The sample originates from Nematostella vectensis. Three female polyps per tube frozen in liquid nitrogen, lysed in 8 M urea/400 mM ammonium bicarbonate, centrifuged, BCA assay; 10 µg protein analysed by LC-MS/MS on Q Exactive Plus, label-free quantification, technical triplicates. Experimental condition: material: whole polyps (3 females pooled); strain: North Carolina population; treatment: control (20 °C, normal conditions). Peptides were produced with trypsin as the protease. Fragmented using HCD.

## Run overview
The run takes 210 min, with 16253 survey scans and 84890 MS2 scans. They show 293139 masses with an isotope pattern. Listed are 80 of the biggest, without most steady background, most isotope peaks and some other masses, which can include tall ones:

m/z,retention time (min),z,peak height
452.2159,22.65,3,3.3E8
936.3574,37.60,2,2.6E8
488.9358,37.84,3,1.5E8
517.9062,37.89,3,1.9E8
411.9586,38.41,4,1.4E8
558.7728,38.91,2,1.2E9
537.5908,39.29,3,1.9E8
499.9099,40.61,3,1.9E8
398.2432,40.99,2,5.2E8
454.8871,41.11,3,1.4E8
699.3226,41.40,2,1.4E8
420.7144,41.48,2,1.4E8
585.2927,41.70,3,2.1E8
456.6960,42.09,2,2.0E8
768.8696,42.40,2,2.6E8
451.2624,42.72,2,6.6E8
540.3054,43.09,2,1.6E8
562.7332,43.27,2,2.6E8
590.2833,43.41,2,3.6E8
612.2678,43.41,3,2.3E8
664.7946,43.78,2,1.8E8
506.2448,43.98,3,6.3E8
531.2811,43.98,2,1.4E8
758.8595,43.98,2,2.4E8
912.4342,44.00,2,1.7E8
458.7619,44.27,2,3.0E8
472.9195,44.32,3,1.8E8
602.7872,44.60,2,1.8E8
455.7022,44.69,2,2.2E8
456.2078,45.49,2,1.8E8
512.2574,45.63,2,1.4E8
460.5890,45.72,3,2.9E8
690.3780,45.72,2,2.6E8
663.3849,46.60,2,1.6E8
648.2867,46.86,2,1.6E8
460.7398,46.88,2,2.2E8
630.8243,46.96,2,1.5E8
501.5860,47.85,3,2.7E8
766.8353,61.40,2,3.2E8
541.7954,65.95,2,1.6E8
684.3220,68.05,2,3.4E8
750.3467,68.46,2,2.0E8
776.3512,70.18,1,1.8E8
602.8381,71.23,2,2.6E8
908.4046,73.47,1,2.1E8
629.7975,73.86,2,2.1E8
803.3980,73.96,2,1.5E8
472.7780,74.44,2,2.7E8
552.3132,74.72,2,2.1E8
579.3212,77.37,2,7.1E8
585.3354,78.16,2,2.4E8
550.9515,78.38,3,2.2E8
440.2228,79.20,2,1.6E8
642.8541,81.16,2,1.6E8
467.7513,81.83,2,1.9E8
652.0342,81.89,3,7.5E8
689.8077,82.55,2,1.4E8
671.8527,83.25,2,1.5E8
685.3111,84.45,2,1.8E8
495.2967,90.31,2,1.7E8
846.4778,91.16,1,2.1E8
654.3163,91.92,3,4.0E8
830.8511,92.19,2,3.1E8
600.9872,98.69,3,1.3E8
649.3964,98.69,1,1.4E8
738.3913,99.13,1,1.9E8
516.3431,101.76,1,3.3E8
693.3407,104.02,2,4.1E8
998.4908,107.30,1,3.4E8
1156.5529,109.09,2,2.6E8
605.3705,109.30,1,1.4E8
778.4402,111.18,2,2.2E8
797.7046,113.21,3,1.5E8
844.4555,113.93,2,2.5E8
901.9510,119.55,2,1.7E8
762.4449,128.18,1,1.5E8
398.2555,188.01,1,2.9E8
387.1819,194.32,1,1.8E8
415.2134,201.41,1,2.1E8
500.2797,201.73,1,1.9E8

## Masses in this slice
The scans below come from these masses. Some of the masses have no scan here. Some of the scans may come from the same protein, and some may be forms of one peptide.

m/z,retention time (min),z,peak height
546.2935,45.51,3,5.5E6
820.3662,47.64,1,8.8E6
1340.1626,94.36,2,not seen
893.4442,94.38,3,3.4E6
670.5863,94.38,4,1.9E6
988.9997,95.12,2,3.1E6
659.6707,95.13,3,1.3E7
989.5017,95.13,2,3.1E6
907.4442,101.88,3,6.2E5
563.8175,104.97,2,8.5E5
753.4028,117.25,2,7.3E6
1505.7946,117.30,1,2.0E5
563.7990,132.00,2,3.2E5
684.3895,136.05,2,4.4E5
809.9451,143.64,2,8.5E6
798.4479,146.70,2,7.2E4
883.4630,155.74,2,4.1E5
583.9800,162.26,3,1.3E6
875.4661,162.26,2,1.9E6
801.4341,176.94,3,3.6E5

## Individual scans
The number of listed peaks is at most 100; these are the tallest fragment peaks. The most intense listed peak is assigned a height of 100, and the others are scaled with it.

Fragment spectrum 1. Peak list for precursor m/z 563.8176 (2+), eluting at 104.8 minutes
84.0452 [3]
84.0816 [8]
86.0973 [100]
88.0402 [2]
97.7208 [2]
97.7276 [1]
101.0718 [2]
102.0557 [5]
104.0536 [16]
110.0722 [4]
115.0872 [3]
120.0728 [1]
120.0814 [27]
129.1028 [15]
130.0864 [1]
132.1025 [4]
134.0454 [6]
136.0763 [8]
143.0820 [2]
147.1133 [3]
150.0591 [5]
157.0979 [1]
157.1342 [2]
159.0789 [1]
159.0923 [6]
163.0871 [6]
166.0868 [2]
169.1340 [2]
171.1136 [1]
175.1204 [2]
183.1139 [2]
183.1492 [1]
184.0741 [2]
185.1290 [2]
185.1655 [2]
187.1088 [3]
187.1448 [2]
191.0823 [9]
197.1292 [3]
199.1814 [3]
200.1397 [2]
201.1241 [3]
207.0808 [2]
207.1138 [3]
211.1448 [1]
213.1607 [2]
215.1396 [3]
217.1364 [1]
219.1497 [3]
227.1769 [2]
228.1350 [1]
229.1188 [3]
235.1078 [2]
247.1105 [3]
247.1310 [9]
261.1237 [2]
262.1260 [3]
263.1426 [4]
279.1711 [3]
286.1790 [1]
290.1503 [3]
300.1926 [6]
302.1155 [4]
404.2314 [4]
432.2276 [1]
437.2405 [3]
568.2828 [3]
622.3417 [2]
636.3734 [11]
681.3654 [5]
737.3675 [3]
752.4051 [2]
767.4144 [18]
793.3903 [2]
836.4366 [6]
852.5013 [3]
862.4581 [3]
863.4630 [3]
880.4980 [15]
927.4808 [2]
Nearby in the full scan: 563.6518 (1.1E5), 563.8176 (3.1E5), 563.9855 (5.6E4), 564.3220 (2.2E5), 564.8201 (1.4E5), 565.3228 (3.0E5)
Plausible peptides:
1) KAPPLEMLLD (confident, 98%)
What each peak is: 134.0454 y1 +D | 247.1310 y2 +L | 927.4808 y8 | 200.1397 b2 +KA | 636.3734 b6 | 767.4144 b7 +M | 880.4980 b8 +L | 229.1188 y2-H2O | 183.1139 b2-NH3 | 852.5013 a8 | 183.1492 int. PL-CO | 199.1814 int. LL-CO | 211.1448 int. PL | 227.1769 int. LL | 437.2405 int. PPLE | 568.2828 int. PPLEM | 681.3654 int. PPLEML | 84.0452 imm E-H2O | 84.0816 imm K-NH3 | 86.0973 imm L/I | 88.0402 imm D | 102.0557 imm E | 104.0536 imm M

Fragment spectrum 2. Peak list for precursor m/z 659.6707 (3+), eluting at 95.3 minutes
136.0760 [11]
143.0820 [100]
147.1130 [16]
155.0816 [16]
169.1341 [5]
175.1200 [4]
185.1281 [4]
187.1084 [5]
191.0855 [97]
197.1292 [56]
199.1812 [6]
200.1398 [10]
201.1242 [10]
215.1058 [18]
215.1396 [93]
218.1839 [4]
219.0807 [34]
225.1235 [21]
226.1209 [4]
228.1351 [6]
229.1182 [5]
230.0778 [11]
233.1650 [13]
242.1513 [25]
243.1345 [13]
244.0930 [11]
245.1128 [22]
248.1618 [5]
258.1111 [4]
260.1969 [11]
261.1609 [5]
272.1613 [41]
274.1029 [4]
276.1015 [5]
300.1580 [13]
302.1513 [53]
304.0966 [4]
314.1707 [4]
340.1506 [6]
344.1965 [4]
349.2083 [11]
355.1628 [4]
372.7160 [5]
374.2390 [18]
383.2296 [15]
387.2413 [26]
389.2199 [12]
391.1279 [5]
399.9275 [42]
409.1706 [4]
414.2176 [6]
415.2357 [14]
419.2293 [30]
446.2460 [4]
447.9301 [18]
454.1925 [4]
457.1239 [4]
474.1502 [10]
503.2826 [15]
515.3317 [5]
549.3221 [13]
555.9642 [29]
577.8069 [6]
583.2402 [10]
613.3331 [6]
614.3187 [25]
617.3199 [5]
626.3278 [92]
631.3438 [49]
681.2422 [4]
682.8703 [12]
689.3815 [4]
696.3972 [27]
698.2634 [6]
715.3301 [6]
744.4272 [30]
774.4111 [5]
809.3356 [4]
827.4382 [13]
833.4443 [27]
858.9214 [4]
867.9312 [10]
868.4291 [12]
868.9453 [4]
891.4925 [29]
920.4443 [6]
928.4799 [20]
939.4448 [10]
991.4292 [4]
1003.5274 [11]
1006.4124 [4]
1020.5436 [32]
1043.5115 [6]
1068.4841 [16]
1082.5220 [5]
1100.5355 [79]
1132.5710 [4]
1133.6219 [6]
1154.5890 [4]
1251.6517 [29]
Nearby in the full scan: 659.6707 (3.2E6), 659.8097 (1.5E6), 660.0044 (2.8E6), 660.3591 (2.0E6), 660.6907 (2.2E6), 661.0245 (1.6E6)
Plausible peptides:
1) EIDNEDKIEFIQENLK (confident, 99%)
What each peak is: 147.1130 y1 +K | 260.1969 y2 +L | 374.2390 y3 +N | 503.2826 y4 +E | 631.3438 y5 +Q | 744.4272 y6 +I | 372.7160 y6++ | 891.4925 y7 +F | 446.2460 y7++ | 1020.5436 y8 +E | 1133.6219 y9 +I | 867.9312 y14++ | 243.1345 b2 +EI | 613.3331 y5-H2O | 614.3187 y5-NH3 | 858.9214 y14-H2O++ | 225.1235 b2-H2O | 340.1506 b3-H2O | 454.1925 b4-H2O | 583.2402 b5-H2O | 698.2634 b6-H2O | 939.4448 b8-H2O | 1068.4841 b9-H2O | 215.1396 a2 | 389.2199 int. FIQ | 474.1502 int. DNED | 868.4291 y14++ M+1

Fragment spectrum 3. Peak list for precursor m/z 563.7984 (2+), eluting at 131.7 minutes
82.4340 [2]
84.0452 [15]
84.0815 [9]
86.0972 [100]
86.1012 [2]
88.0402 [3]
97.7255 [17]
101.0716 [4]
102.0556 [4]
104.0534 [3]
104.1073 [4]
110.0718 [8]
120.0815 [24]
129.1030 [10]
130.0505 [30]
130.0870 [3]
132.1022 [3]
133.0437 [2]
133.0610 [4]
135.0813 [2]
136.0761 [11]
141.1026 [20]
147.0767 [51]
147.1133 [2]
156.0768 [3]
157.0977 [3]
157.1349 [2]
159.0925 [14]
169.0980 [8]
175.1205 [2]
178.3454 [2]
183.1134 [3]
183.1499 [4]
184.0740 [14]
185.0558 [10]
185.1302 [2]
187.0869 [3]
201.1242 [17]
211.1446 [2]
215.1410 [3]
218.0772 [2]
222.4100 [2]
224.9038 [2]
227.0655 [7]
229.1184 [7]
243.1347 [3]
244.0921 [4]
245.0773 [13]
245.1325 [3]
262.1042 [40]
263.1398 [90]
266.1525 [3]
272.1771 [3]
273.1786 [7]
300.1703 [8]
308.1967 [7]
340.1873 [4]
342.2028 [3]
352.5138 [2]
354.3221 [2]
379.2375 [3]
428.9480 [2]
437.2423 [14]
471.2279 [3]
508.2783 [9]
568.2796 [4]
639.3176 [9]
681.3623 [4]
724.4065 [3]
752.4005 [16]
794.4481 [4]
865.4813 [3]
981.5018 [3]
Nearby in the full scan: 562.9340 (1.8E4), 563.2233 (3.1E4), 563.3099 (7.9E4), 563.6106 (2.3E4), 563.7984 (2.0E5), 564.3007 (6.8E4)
Plausible peptides:
1) APPLEMLLDQ (confident, 99%)
What each peak is: 147.0767 y1 +Q | 262.1042 y2 +D | 169.0980 b2 +AP | 266.1525 b3 +P | 379.2375 b4 +L | 508.2783 b5 +E | 639.3176 b6 +M | 752.4005 b7 +L | 865.4813 b8 +L | 130.0505 y1-NH3 | 244.0921 y2-H2O | 245.0773 y2-NH3 | 141.1026 a2 | 724.4065 a7 | 183.1499 int. PL-CO | 201.1242 int. LD-CO | 211.1446 int. PL | 215.1410 int. LE-CO | 229.1184 int. LD | 243.1347 int. LE | 245.1325 int. ML | 308.1967 int. PPL | 340.1873 int. PLE | 342.2028 int. LLD | 437.2423 int. PPLE | 471.2279 int. PLEM | 568.2796 int. PPLEM | 681.3623 int. PPLEML | 84.0452 imm E-H2O | 86.0972 imm L/I | 88.0402 imm D | 101.0716 imm Q | 102.0556 imm E | 104.0534 imm M

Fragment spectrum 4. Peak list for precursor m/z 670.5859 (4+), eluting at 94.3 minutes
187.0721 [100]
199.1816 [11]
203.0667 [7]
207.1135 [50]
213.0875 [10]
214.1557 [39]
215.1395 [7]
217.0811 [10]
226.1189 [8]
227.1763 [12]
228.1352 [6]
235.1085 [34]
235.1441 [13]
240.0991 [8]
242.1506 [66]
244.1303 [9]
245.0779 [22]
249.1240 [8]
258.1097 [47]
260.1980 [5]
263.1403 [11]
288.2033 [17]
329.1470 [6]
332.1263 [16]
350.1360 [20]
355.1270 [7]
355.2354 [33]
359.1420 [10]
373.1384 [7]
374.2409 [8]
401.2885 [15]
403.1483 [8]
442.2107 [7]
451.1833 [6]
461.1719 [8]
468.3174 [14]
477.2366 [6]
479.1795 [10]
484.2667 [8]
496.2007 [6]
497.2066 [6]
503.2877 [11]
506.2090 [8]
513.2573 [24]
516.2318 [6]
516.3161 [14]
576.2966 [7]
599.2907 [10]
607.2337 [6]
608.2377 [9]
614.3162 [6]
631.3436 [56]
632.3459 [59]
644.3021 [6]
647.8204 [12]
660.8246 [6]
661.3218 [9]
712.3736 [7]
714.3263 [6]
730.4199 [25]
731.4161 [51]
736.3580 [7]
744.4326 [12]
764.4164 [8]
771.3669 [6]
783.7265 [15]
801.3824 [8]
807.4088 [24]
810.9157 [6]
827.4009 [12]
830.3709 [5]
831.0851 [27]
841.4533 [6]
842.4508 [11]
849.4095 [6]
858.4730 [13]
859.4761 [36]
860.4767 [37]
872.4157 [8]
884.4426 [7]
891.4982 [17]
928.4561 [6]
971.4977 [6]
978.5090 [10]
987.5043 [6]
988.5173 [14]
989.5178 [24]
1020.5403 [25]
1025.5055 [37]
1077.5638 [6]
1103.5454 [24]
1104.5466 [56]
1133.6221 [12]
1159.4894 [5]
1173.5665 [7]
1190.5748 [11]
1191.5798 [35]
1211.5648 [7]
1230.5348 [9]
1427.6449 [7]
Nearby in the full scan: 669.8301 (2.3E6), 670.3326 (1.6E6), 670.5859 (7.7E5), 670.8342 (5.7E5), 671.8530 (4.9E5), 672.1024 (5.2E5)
Plausible peptides:
1) DAAASEREIDNEDKIEFIQENLK with an M+2 precursor (fairly confident, 90%)
2) DAAASEREIDN[Deamidated]EDKIEFIQENLK with an M+1 precursor (doubtful, 10%)
The 1 Da shift has two readings: isotope or deamidation.
What each peak is (first sequence): 260.1980 y2 +LK | 374.2409 y3 +N | 503.2877 y4 +E | 631.3436 y5 +Q | 744.4326 y6 +I | 891.4982 y7 +F | 1020.5403 y8 +E | 1133.6221 y9 +I | 783.7265 y19+++ | 807.4088 y20+++ +A | 831.0851 y21+++ +A | 187.0721 b2 +DA | 258.1097 b3 +A | 329.1470 b4 +A | 830.3709 b8 | 614.3162 y5-NH3 | 240.0991 b3-H2O | 632.3459 y5 M+1

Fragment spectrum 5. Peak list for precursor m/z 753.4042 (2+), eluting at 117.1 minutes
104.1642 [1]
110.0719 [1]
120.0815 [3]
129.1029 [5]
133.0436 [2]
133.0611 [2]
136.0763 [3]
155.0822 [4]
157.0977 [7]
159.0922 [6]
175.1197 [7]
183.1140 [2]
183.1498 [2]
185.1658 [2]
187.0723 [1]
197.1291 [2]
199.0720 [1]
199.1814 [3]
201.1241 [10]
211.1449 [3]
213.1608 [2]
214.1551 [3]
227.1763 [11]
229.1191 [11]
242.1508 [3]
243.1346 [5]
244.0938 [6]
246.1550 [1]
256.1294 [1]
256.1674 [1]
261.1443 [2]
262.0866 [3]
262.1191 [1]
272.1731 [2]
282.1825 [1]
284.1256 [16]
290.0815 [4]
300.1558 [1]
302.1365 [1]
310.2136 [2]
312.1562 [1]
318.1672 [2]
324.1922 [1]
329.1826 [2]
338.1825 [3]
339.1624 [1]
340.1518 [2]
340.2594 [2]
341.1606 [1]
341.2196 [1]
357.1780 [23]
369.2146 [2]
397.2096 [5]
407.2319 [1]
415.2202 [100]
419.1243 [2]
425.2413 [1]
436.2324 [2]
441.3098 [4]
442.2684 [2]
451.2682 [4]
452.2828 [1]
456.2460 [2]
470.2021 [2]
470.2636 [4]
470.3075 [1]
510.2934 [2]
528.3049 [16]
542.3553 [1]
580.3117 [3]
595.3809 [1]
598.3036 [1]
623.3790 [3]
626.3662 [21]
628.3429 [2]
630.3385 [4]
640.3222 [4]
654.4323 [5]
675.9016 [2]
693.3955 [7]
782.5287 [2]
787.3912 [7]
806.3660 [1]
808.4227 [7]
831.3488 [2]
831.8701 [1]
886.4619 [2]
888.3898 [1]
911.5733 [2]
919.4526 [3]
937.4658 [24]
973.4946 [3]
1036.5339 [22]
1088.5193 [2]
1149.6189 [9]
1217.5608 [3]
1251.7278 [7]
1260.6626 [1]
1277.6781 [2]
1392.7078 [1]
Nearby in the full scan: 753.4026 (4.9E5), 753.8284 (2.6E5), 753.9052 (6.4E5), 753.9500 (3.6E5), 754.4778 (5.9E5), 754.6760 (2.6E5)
Plausible peptides:
1) LDQLVEDLELYR (confident, 99%)
What each peak is: 175.1197 y1 +R | 338.1825 y2 +Y | 451.2682 y3 +L | 580.3117 y4 +E | 693.3955 y5 +L | 808.4227 y6 +D | 937.4658 y7 +E | 1036.5339 y8 +V | 1149.6189 y9 +L | 1277.6781 y10 +Q | 1392.7078 y11 +D | 229.1191 b2 +LD | 357.1780 b3 +Q | 470.2636 b4 +L | 919.4526 y7-H2O | 1260.6626 y10-NH3 | 630.3385 y10-H2O++ | 340.1518 b3-NH3 | 201.1241 a2 | 329.1826 a3 | 442.2684 a4 | 341.2196 int. QLV | 456.2460 int. DQLV | 136.0763 imm Y

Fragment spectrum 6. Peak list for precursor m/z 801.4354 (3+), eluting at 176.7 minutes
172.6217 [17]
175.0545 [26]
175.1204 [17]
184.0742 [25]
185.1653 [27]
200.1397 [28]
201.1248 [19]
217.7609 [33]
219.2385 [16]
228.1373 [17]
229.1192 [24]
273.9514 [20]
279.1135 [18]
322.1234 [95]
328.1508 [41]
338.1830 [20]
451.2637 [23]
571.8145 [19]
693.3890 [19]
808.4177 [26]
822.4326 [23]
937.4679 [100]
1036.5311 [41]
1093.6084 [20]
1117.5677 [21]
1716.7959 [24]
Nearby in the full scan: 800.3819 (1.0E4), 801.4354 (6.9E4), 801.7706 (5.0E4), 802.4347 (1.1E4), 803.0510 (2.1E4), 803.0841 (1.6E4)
Plausible peptides:
1) KAPPLEM[Oxidation]LLDQLVEDLELYR with an M+1 precursor (leaning, 75%)
2) KAP[Oxidation]PLEMLLDQLVEDLELYR with an M+1 precursor (doubtful, 5%)
3) KAPP[Oxidation]LEMLLDQLVEDLELYR with an M+1 precursor (doubtful, 5%)
The peaks do not settle the modification site.
What each peak is (first sequence): 175.1204 y1 +R | 338.1830 y2 +Y | 451.2637 y3 +L | 693.3890 y5 +LE | 808.4177 y6 +D | 937.4679 y7 +E | 1036.5311 y8 +V | 200.1397 b2 +KA

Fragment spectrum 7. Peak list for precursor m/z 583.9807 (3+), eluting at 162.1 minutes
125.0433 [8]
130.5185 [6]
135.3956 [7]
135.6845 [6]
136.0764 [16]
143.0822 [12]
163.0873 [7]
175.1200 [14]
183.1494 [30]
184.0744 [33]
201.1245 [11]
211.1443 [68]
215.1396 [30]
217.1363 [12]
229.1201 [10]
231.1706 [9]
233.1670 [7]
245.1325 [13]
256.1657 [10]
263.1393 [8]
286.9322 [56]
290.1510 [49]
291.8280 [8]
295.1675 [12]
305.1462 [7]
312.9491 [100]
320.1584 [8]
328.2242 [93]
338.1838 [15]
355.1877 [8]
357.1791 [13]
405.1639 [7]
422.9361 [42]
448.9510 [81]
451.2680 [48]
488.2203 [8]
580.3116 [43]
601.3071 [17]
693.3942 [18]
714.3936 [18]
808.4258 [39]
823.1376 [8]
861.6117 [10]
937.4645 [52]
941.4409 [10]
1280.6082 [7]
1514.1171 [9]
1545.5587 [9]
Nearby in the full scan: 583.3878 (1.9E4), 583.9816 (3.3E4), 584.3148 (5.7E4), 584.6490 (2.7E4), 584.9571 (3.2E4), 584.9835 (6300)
Against scan 5, the neutral mass is about 244.13 Da heavier. Recurring here: scan 5's y1, y2, y3, y4, y5, y6 and y7. Moved by the same mass: that scan's b3 to 601.3071 (b5 here), b4 to 714.3936 (b6 here).
Plausible peptides:
1) MLLDQLVEDLELYR (confident, 99%)
What each peak is: 175.1200 y1 +R | 338.1838 y2 +Y | 451.2680 y3 +L | 580.3116 y4 +E | 693.3942 y5 +L | 808.4258 y6 +D | 937.4645 y7 +E | 245.1325 b2 +ML | 601.3071 b5 +LDQ | 714.3936 b6 +L | 217.1363 a2 | 357.1791 int. LDQ | 136.0764 imm Y

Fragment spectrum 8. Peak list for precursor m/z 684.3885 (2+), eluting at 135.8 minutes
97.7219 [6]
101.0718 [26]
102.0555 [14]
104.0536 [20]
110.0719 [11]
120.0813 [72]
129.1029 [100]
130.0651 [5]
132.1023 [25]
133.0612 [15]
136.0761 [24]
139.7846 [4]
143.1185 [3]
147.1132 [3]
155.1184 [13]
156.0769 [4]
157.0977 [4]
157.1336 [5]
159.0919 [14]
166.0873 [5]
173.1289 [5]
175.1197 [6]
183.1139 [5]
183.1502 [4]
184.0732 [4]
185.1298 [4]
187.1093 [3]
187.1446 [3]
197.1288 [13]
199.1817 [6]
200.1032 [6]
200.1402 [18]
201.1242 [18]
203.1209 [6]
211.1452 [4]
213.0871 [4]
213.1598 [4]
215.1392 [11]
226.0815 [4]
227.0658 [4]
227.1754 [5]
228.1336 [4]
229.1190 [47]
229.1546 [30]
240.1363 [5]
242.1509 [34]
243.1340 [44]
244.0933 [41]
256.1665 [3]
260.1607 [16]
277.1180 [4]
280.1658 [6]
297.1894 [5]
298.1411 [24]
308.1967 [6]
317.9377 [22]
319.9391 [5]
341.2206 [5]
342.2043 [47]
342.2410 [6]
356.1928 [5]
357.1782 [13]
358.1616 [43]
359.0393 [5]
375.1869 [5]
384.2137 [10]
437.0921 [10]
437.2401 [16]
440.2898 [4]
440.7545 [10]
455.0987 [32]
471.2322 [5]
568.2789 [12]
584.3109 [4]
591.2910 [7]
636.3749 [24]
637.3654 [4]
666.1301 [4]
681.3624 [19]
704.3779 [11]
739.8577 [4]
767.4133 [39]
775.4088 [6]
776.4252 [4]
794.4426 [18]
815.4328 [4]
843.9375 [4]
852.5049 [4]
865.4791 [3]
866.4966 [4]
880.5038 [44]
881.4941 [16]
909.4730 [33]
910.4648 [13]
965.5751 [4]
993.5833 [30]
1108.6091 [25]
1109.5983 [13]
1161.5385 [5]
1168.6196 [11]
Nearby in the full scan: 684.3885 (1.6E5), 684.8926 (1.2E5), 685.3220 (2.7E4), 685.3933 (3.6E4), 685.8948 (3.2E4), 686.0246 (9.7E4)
Compared with scan 1, this peptide measures about 241.14 Da heavier. Recurring here: that scan's b2, b6, b7 and b8. Shifted by that mass: that scan's y1 to 375.1869 (y3 here), y8 to 1168.6196 (y10 here).
Plausible peptides:
1) KAPPLEMLLDQL (confident, 99%)
What each peak is: 132.1023 y1 +L | 260.1607 y2 +Q | 375.1869 y3 +D | 1168.6196 y10 | 200.1402 b2 +KA | 297.1894 b3 +P | 636.3749 b6 +PLE | 767.4133 b7 +M | 384.2137 b7++ | 880.5038 b8 +L | 440.7545 b8++ | 993.5833 b9 +L | 1108.6091 b10 +D | 242.1509 y2-H2O | 243.1340 y2-NH3 | 357.1782 y3-H2O | 358.1616 y3-NH3 | 183.1139 b2-NH3 | 280.1658 b3-NH3 | 852.5049 a8 | 308.1967 int. PPL | 342.2043 int. LLD | 437.2401 int. PPLE | 471.2322 int. PLEM | 568.2789 int. PPLEM | 584.3109 int. PLEML | 681.3624 int. PPLEML | 101.0718 imm Q | 102.0555 imm E | 104.0536 imm M

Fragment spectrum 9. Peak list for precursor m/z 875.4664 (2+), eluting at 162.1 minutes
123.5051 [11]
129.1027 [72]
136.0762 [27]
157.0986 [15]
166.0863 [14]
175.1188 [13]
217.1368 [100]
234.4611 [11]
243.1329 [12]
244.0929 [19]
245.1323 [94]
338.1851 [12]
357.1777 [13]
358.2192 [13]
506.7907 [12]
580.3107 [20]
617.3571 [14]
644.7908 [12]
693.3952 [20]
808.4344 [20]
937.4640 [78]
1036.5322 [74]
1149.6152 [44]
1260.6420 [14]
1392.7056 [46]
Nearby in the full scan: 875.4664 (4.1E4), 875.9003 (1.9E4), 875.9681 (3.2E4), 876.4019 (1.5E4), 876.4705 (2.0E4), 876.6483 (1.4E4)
The same neutral mass as scan 7, at another charge and at about the same time. The peaks in common include that scan's b2, y1, y2, y4, y5 and y7.
Plausible peptides:
1) MLLDQLVEDLELYR (confident, 99%)
What each peak is: 175.1188 y1 +R | 338.1851 y2 +Y | 580.3107 y4 +EL | 693.3952 y5 +L | 937.4640 y7 +ED | 1036.5322 y8 +V | 1149.6152 y9 +L | 1392.7056 y11 +DQ | 245.1323 b2 +ML | 358.2192 b3 +L | 1260.6420 y10-NH3 | 217.1368 a2 | 243.1329 int. LE | 244.0929 int. DQ | 357.1777 int. LDQ | 136.0762 imm Y

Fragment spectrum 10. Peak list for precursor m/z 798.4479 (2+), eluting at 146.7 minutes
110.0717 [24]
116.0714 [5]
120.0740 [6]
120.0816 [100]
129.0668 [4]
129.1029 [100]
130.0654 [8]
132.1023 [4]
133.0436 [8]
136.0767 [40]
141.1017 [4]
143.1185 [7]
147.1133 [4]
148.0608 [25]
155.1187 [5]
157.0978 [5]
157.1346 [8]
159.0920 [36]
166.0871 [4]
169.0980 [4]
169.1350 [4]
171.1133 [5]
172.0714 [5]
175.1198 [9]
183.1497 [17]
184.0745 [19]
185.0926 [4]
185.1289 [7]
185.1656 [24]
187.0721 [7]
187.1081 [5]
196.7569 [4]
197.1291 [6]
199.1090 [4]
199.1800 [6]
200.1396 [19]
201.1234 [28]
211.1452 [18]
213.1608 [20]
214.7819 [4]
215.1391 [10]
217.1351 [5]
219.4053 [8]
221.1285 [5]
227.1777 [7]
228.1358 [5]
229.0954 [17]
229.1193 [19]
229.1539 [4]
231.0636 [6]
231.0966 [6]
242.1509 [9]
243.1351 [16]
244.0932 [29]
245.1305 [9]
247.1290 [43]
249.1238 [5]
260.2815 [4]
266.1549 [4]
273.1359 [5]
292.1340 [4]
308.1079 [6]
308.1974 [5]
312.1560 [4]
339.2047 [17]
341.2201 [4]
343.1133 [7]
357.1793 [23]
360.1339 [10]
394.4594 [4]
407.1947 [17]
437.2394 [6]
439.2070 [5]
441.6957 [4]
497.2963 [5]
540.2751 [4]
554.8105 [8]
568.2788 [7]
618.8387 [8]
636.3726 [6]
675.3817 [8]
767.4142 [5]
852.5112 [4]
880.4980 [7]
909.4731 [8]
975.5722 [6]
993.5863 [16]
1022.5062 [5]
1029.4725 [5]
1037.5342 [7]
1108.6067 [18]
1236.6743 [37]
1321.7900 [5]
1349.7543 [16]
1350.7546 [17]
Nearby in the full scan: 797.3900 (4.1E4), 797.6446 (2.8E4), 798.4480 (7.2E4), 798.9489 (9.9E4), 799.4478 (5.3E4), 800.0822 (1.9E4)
Compared with scan 8, this peptide measures about 228.12 Da heavier. The peaks in common include scan 8's b2, b6, b7, b8, b9 and b10. Moved by the same mass, divided by the ion's charge: that scan's b8++ to 554.8105 (b10++ here).
Plausible peptides:
1) KAPPLEMLLDQLVE (confident, 99%)
What each peak is: 148.0608 y1 +E | 247.1290 y2 +V | 200.1396 b2 +KA | 636.3726 b6 | 767.4142 b7 +M | 880.4980 b8 +L | 993.5863 b9 +L | 497.2963 b9++ | 1108.6067 b10 +D | 554.8105 b10++ | 1236.6743 b11 +Q | 618.8387 b11++ | 1349.7543 b12 +L | 675.3817 b12++ | 229.1193 y2-H2O | 975.5722 b9-H2O | 308.1974 int. PPL | 341.2201 int. QLV | 357.1793 int. LDQ | 437.2394 int. PPLE | 568.2788 int. PPLEM | 1350.7546 b12 M+1

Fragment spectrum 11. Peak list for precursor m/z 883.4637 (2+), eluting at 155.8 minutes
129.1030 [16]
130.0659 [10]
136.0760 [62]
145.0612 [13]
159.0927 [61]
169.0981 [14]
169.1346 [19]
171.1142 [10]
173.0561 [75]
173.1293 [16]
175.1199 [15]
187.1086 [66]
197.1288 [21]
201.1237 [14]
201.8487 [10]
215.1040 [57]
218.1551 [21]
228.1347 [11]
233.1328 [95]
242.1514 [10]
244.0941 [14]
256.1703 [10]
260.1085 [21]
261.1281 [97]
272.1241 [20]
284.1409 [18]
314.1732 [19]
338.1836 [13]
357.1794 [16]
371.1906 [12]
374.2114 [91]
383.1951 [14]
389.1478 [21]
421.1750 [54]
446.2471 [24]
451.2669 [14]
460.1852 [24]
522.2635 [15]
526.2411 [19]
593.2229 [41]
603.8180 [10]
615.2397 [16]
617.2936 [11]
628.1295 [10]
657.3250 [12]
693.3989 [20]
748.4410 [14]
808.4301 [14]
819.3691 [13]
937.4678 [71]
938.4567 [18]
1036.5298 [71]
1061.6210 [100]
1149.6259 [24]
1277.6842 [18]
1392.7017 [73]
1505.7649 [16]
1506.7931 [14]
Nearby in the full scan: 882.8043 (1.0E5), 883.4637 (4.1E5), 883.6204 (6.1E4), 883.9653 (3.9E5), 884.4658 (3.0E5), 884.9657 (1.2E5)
Against scan 7, the neutral mass is about 15.99 Da heavier. The peaks in common include scan 7's y1, y2, y3, y5, y6 and y7. Shifted by that mass: scan 7's b2 to 261.1281, b5 to 617.2936.
Plausible peptides:
1) M[Oxidation]LLDQLVEDLELYR (confident, 99%)
What each peak is: 175.1199 y1 +R | 338.1836 y2 +Y | 451.2669 y3 +L | 693.3989 y5 +LE | 808.4301 y6 +D | 937.4678 y7 +E | 1036.5298 y8 +V | 1149.6259 y9 +L | 1277.6842 y10 +Q | 1392.7017 y11 +D | 1505.7649 y12 +L | 261.1281 b2 +M[Oxidation]L | 374.2114 b3 +L | 617.2936 b5 +DQ | 197.1288 b2-CH4SO | 233.1328 a2 | 242.1514 int. QL | 244.0941 int. DQ | 357.1794 int. LDQ | 136.0760 imm Y

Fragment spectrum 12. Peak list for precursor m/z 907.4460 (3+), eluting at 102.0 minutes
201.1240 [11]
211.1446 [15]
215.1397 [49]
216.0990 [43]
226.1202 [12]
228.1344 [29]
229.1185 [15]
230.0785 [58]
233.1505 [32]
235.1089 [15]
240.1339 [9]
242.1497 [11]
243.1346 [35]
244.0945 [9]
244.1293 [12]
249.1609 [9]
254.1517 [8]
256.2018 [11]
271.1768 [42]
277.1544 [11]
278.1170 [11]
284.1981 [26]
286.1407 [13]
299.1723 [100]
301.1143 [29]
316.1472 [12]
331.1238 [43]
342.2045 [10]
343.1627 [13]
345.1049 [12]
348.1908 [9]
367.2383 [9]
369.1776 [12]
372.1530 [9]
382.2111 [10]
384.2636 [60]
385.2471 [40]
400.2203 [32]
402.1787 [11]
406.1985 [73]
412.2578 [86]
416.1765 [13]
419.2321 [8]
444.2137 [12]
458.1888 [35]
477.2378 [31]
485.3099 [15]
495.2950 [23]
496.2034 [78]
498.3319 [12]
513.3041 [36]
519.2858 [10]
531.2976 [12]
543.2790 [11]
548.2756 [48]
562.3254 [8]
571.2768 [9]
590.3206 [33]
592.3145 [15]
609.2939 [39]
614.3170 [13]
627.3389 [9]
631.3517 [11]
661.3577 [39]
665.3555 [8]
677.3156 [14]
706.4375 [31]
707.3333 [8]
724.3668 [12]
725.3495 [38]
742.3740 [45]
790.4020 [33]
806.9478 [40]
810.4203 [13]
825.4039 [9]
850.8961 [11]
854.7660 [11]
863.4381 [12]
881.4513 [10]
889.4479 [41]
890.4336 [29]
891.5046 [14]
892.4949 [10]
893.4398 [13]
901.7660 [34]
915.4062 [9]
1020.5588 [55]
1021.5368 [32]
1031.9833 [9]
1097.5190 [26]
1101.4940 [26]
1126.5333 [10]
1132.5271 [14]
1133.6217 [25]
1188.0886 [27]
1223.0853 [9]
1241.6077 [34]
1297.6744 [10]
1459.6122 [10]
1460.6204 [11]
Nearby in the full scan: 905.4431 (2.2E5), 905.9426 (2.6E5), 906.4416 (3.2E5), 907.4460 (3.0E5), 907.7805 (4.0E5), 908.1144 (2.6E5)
Plausible peptides:
1) [Carbamyl]-DAAASEREIDNEDKIEFIQENLK (doubtful, 35%)
What each peak is: 631.3517 y5 | 891.5046 y7 +FI | 1020.5588 y8 +E | 1133.6217 y9 +I | 810.4203 y13++ | 854.7660 y22+++ | 230.0785 b2 +[Carbamyl]-DA | 301.1143 b3 +A | 372.1530 b4 +A | 1101.4940 b10 | 1459.6122 b13 +NED | 850.8961 b15++ +KI | 915.4062 b16++ +E | 614.3170 y5-NH3 | 901.7660 prec-NH3+++ | 1460.6204 b13 M+1

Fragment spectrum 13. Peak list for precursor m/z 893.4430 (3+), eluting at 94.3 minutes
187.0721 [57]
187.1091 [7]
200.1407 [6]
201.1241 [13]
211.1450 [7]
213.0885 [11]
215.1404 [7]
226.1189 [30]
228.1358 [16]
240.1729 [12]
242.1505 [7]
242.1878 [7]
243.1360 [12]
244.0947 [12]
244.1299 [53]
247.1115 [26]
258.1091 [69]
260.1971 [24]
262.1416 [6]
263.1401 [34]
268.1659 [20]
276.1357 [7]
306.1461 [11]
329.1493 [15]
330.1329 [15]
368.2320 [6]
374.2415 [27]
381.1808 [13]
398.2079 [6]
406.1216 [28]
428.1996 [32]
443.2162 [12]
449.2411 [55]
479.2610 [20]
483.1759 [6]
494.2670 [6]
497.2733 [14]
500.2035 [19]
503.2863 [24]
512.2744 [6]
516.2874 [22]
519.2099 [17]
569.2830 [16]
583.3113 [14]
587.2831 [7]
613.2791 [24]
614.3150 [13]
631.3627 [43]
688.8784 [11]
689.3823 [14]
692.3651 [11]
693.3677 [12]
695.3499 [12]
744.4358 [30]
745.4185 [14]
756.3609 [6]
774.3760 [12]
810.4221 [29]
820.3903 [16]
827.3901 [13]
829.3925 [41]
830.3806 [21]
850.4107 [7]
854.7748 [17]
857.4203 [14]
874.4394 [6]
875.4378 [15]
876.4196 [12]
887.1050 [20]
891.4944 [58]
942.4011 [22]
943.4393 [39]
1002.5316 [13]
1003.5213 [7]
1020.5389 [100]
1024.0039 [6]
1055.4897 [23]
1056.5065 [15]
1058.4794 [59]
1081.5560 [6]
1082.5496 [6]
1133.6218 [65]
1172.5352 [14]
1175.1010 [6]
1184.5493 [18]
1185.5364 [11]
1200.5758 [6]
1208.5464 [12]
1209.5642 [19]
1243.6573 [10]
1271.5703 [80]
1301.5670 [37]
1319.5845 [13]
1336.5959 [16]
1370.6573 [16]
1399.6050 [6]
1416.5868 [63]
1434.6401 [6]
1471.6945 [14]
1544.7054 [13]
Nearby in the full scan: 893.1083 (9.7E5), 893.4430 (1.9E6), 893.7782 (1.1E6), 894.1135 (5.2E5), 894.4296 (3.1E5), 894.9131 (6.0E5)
Plausible peptides:
1) DAAASEREIDNEDKIEFIQENLK with an M+1 precursor (confident, 99%)
What each peak is: 260.1971 y2 +LK | 374.2415 y3 +N | 503.2863 y4 +E | 744.4358 y6 +IQ | 891.4944 y7 +F | 1020.5389 y8 +E | 1133.6218 y9 +I | 631.3627 y10++ +K | 688.8784 y11++ +D | 810.4221 y13++ +NE | 1175.1010 y19++ | 187.0721 b2 +DA | 258.1091 b3 +A | 329.1493 b4 +A | 830.3806 b8 | 943.4393 b9 +I | 1058.4794 b10 +D | 1172.5352 b11 +N | 1301.5670 b12 +E | 1416.5868 b13 +D | 1544.7054 b14 +K | 829.3925 b15++ +I | 1024.0039 b18++ +EFI | 1209.5642 b21++ +QEN | 242.1878 y2-H2O | 243.1360 y4-H2O++ | 614.3150 y5-NH3 | 1002.5316 y8-H2O | 1003.5213 y8-NH3 | 820.3903 b15-H2O++ | 1200.5758 b21-H2O++ | 887.1050 prec-H2O+++ | 200.1407 int. NL-CO | 228.1358 int. NL | 242.1505 int. IQ | 244.0947 int. NE | 244.1299 int. DK | 689.3823 y11++ M+1

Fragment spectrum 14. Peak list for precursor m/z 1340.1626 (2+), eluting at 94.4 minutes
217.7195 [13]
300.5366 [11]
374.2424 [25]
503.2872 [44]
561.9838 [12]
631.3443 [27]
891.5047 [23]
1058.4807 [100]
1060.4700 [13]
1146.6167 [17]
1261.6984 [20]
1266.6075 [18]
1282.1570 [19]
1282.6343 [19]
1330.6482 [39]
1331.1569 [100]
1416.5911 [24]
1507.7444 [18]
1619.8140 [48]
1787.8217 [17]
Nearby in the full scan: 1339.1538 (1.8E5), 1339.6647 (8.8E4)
Plausible peptides:
1) DAAASEREIDNEDKIEFIQENLK with an M+2 precursor (fairly confident, 90%)
What each peak is: 374.2424 y3 +NLK | 503.2872 y4 +E | 631.3443 y5 +Q | 891.5047 y7 +FI | 1261.6984 y10 +KIE | 1619.8140 y13 +NED | 1058.4807 b10 | 1416.5911 b13 +NED | 1330.6482 prec-NH3++ | 1331.1569 prec-NH3++ M+1

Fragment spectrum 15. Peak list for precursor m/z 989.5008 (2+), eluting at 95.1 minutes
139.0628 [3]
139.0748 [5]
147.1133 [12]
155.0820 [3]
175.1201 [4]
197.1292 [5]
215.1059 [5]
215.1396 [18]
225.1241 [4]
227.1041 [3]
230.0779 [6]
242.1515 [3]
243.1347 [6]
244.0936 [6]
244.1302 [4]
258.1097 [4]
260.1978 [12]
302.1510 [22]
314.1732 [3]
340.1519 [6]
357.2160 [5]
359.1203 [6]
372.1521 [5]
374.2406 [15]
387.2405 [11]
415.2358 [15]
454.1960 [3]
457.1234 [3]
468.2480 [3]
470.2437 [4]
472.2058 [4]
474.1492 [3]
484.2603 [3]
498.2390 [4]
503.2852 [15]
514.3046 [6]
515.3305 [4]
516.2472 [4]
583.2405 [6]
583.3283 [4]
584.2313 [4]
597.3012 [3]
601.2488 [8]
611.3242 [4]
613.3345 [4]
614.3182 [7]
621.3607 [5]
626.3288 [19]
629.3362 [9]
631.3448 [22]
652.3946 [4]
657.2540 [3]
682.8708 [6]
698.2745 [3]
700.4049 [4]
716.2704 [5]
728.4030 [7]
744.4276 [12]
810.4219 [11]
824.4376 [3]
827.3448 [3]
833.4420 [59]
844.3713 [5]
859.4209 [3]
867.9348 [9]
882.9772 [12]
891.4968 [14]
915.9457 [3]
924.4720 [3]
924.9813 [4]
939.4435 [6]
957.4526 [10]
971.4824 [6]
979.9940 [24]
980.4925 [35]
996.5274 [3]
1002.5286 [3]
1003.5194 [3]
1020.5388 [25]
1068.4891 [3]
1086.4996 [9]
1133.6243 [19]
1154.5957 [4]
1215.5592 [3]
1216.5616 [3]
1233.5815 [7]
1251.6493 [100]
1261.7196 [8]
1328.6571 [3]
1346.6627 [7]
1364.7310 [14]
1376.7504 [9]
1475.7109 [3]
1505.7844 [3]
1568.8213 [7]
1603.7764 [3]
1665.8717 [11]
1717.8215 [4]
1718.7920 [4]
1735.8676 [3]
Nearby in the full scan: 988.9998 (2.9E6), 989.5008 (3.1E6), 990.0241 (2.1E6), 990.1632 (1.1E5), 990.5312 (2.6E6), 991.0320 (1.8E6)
Plausible peptides:
1) EIDNEDKIEFIQENLK with an M+1 precursor (confident, 99%)
What each peak is: 147.1133 y1 +K | 260.1978 y2 +L | 374.2406 y3 +N | 503.2852 y4 +E | 631.3448 y5 +Q | 744.4276 y6 +I | 891.4968 y7 +F | 1020.5388 y8 +E | 1133.6243 y9 +I | 1261.7196 y10 +K | 1376.7504 y11 +D | 1505.7844 y12 +E | 810.4219 y13++ +N | 867.9348 y14++ +D | 924.4720 y15++ +I | 243.1347 b2 +EI | 472.2058 b4 +DN | 601.2488 b5 +E | 716.2704 b6 +D | 844.3713 b7 +K | 957.4526 b8 +I | 1086.4996 b9 +E | 1346.6627 b11 +FI | 915.9457 b15++ | 357.2160 y3-NH3 | 613.3345 y5-H2O | 614.3182 y5-NH3 | 1002.5286 y8-H2O | 1003.5194 y8-NH3 | 859.4209 y14-NH3++ | 225.1241 b2-H2O | 340.1519 b3-H2O | 454.1960 b4-H2O | 583.2405 b5-H2O | 827.3448 b7-NH3 | 939.4435 b8-H2O | 1068.4891 b9-H2O | 1215.5592 b10-H2O | 215.1396 a2 | 979.9940 prec-H2O++ | 980.4925 prec-NH3++ | 230.0779 int. DN | 242.1515 int. IQ | 244.0936 int. NE | 244.1302 int. DK | 258.1097 int. QE | 359.1203 int. DNE | 372.1521 int. QEN | 474.1492 int. DNED | 924.9813 y15++ M+1 | 1216.5616 b10-H2O M+1

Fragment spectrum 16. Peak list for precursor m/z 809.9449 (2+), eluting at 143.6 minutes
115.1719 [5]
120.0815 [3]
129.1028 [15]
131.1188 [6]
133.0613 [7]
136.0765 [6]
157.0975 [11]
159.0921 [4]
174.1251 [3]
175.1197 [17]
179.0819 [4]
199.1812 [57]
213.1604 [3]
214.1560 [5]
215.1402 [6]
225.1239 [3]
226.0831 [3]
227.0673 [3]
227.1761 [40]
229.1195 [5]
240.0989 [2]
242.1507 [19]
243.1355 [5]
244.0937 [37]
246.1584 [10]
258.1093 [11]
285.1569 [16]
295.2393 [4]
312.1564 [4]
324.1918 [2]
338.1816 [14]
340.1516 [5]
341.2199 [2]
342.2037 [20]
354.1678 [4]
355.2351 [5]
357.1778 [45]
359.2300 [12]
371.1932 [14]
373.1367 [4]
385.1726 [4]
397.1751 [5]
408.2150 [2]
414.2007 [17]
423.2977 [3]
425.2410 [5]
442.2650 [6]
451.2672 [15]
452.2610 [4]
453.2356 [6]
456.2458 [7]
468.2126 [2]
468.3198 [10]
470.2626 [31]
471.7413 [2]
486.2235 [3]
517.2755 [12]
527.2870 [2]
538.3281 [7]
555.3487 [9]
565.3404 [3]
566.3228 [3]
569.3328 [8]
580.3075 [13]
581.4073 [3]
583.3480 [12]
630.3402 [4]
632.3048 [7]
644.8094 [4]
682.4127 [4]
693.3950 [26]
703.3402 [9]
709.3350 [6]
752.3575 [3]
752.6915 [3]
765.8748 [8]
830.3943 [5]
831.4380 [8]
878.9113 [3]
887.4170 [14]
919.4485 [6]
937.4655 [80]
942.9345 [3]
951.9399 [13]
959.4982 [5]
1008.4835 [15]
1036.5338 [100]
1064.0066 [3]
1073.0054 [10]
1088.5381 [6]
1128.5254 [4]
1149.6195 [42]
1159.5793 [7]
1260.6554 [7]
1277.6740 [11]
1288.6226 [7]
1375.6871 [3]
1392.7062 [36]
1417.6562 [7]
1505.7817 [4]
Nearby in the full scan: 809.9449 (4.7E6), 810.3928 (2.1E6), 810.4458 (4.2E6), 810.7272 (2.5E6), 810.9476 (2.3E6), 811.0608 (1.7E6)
Against scan 5, the neutral mass is about 113.08 Da heavier. The peaks in common include scan 5's y3, y4, y5, y7, y8, y9, y10 and y11. Moved by the same mass: scan 5's b2 to 342.2037 (b3 here), b3 to 470.2626 (b4 here), b4 to 583.3480 (b5 here).
Plausible peptides:
1) LLDQLVEDLELYR (confident, 99%)
What each peak is: 175.1197 y1 +R | 338.1816 y2 +Y | 451.2672 y3 +L | 580.3075 y4 +E | 693.3950 y5 +L | 937.4655 y7 +ED | 1036.5338 y8 +V | 1149.6195 y9 +L | 1277.6740 y10 +Q | 1392.7062 y11 +D | 1505.7817 y12 +L | 227.1761 b2 +LL | 342.2037 b3 +D | 470.2626 b4 +Q | 583.3480 b5 +L | 682.4127 b6 +V | 919.4485 y7-H2O | 1260.6554 y10-NH3 | 630.3402 y10-H2O++ | 1375.6871 y11-NH3 | 324.1918 b3-H2O | 453.2356 b4-NH3 | 565.3404 b5-H2O | 566.3228 b5-NH3 | 199.1812 a2 | 442.2650 a4 | 555.3487 a5 | 213.1604 int. LV | 214.1560 int. QL-CO | 215.1402 int. LE-CO | 225.1239 int. LE-H2O | 229.1195 int. LD | 242.1507 int. QL | 243.1355 int. LE | 244.0937 int. DQ | 341.2199 int. QLV | 357.1778 int. LDQ | 456.2458 int. DQLV | 136.0765 imm Y

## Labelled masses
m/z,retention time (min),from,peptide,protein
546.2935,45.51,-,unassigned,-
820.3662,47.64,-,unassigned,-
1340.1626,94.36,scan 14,DAAASEREIDNEDKIEFIQENLK with an M+2 precursor,Tropomyosin (A7SC63)
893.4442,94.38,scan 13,DAAASEREIDNEDKIEFIQENLK with an M+1 precursor,Tropomyosin (A7SC63)
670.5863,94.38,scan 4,DAAASEREIDNEDKIEFIQENLK with an M+2 precursor,Tropomyosin (A7SC63)
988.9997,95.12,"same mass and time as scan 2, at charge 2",EIDNEDKIEFIQENLK,Tropomyosin (A7SC63)
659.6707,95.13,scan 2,EIDNEDKIEFIQENLK,Tropomyosin (A7SC63)
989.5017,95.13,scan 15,EIDNEDKIEFIQENLK with an M+1 precursor,Tropomyosin (A7SC63)
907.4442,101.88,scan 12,[Carbamyl]-DAAASEREIDNEDKIEFIQENLK (only a guess),"Tropomyosin (A7SC63), if the peptide is right"
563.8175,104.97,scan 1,KAPPLEMLLD,Tropomyosin (A7SC63)
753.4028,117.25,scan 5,LDQLVEDLELYR,Tropomyosin (A7SC63)
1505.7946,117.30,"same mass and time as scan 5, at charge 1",LDQLVEDLELYR,Tropomyosin (A7SC63)
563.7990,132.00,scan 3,APPLEMLLDQ,Tropomyosin (A7SC63)
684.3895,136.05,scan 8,KAPPLEMLLDQL,Tropomyosin (A7SC63)
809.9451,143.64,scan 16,LLDQLVEDLELYR,Tropomyosin (A7SC63)
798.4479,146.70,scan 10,KAPPLEMLLDQLVE,Tropomyosin (A7SC63)
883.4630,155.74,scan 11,M[Oxidation]LLDQLVEDLELYR,Tropomyosin (A7SC63)
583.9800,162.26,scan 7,MLLDQLVEDLELYR,Tropomyosin (A7SC63)
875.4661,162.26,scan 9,MLLDQLVEDLELYR,Tropomyosin (A7SC63)
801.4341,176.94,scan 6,KAPPLEM[Oxidation]LLDQLVEDLELYR with an M+1 precursor (site uncertain),Tropomyosin (A7SC63)

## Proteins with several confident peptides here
- Scans 1, 2, 3, 4, 5, 6, 7, 8, 9, 10, 11, 13, 14, 15 and 16: 10 peptides of Tropomyosin (NEMVEDRAFT_v1g210012, A7SC63). These scans cover residues 175-197 and 209-228 of its 281 residues. Scan 12 may belong here too.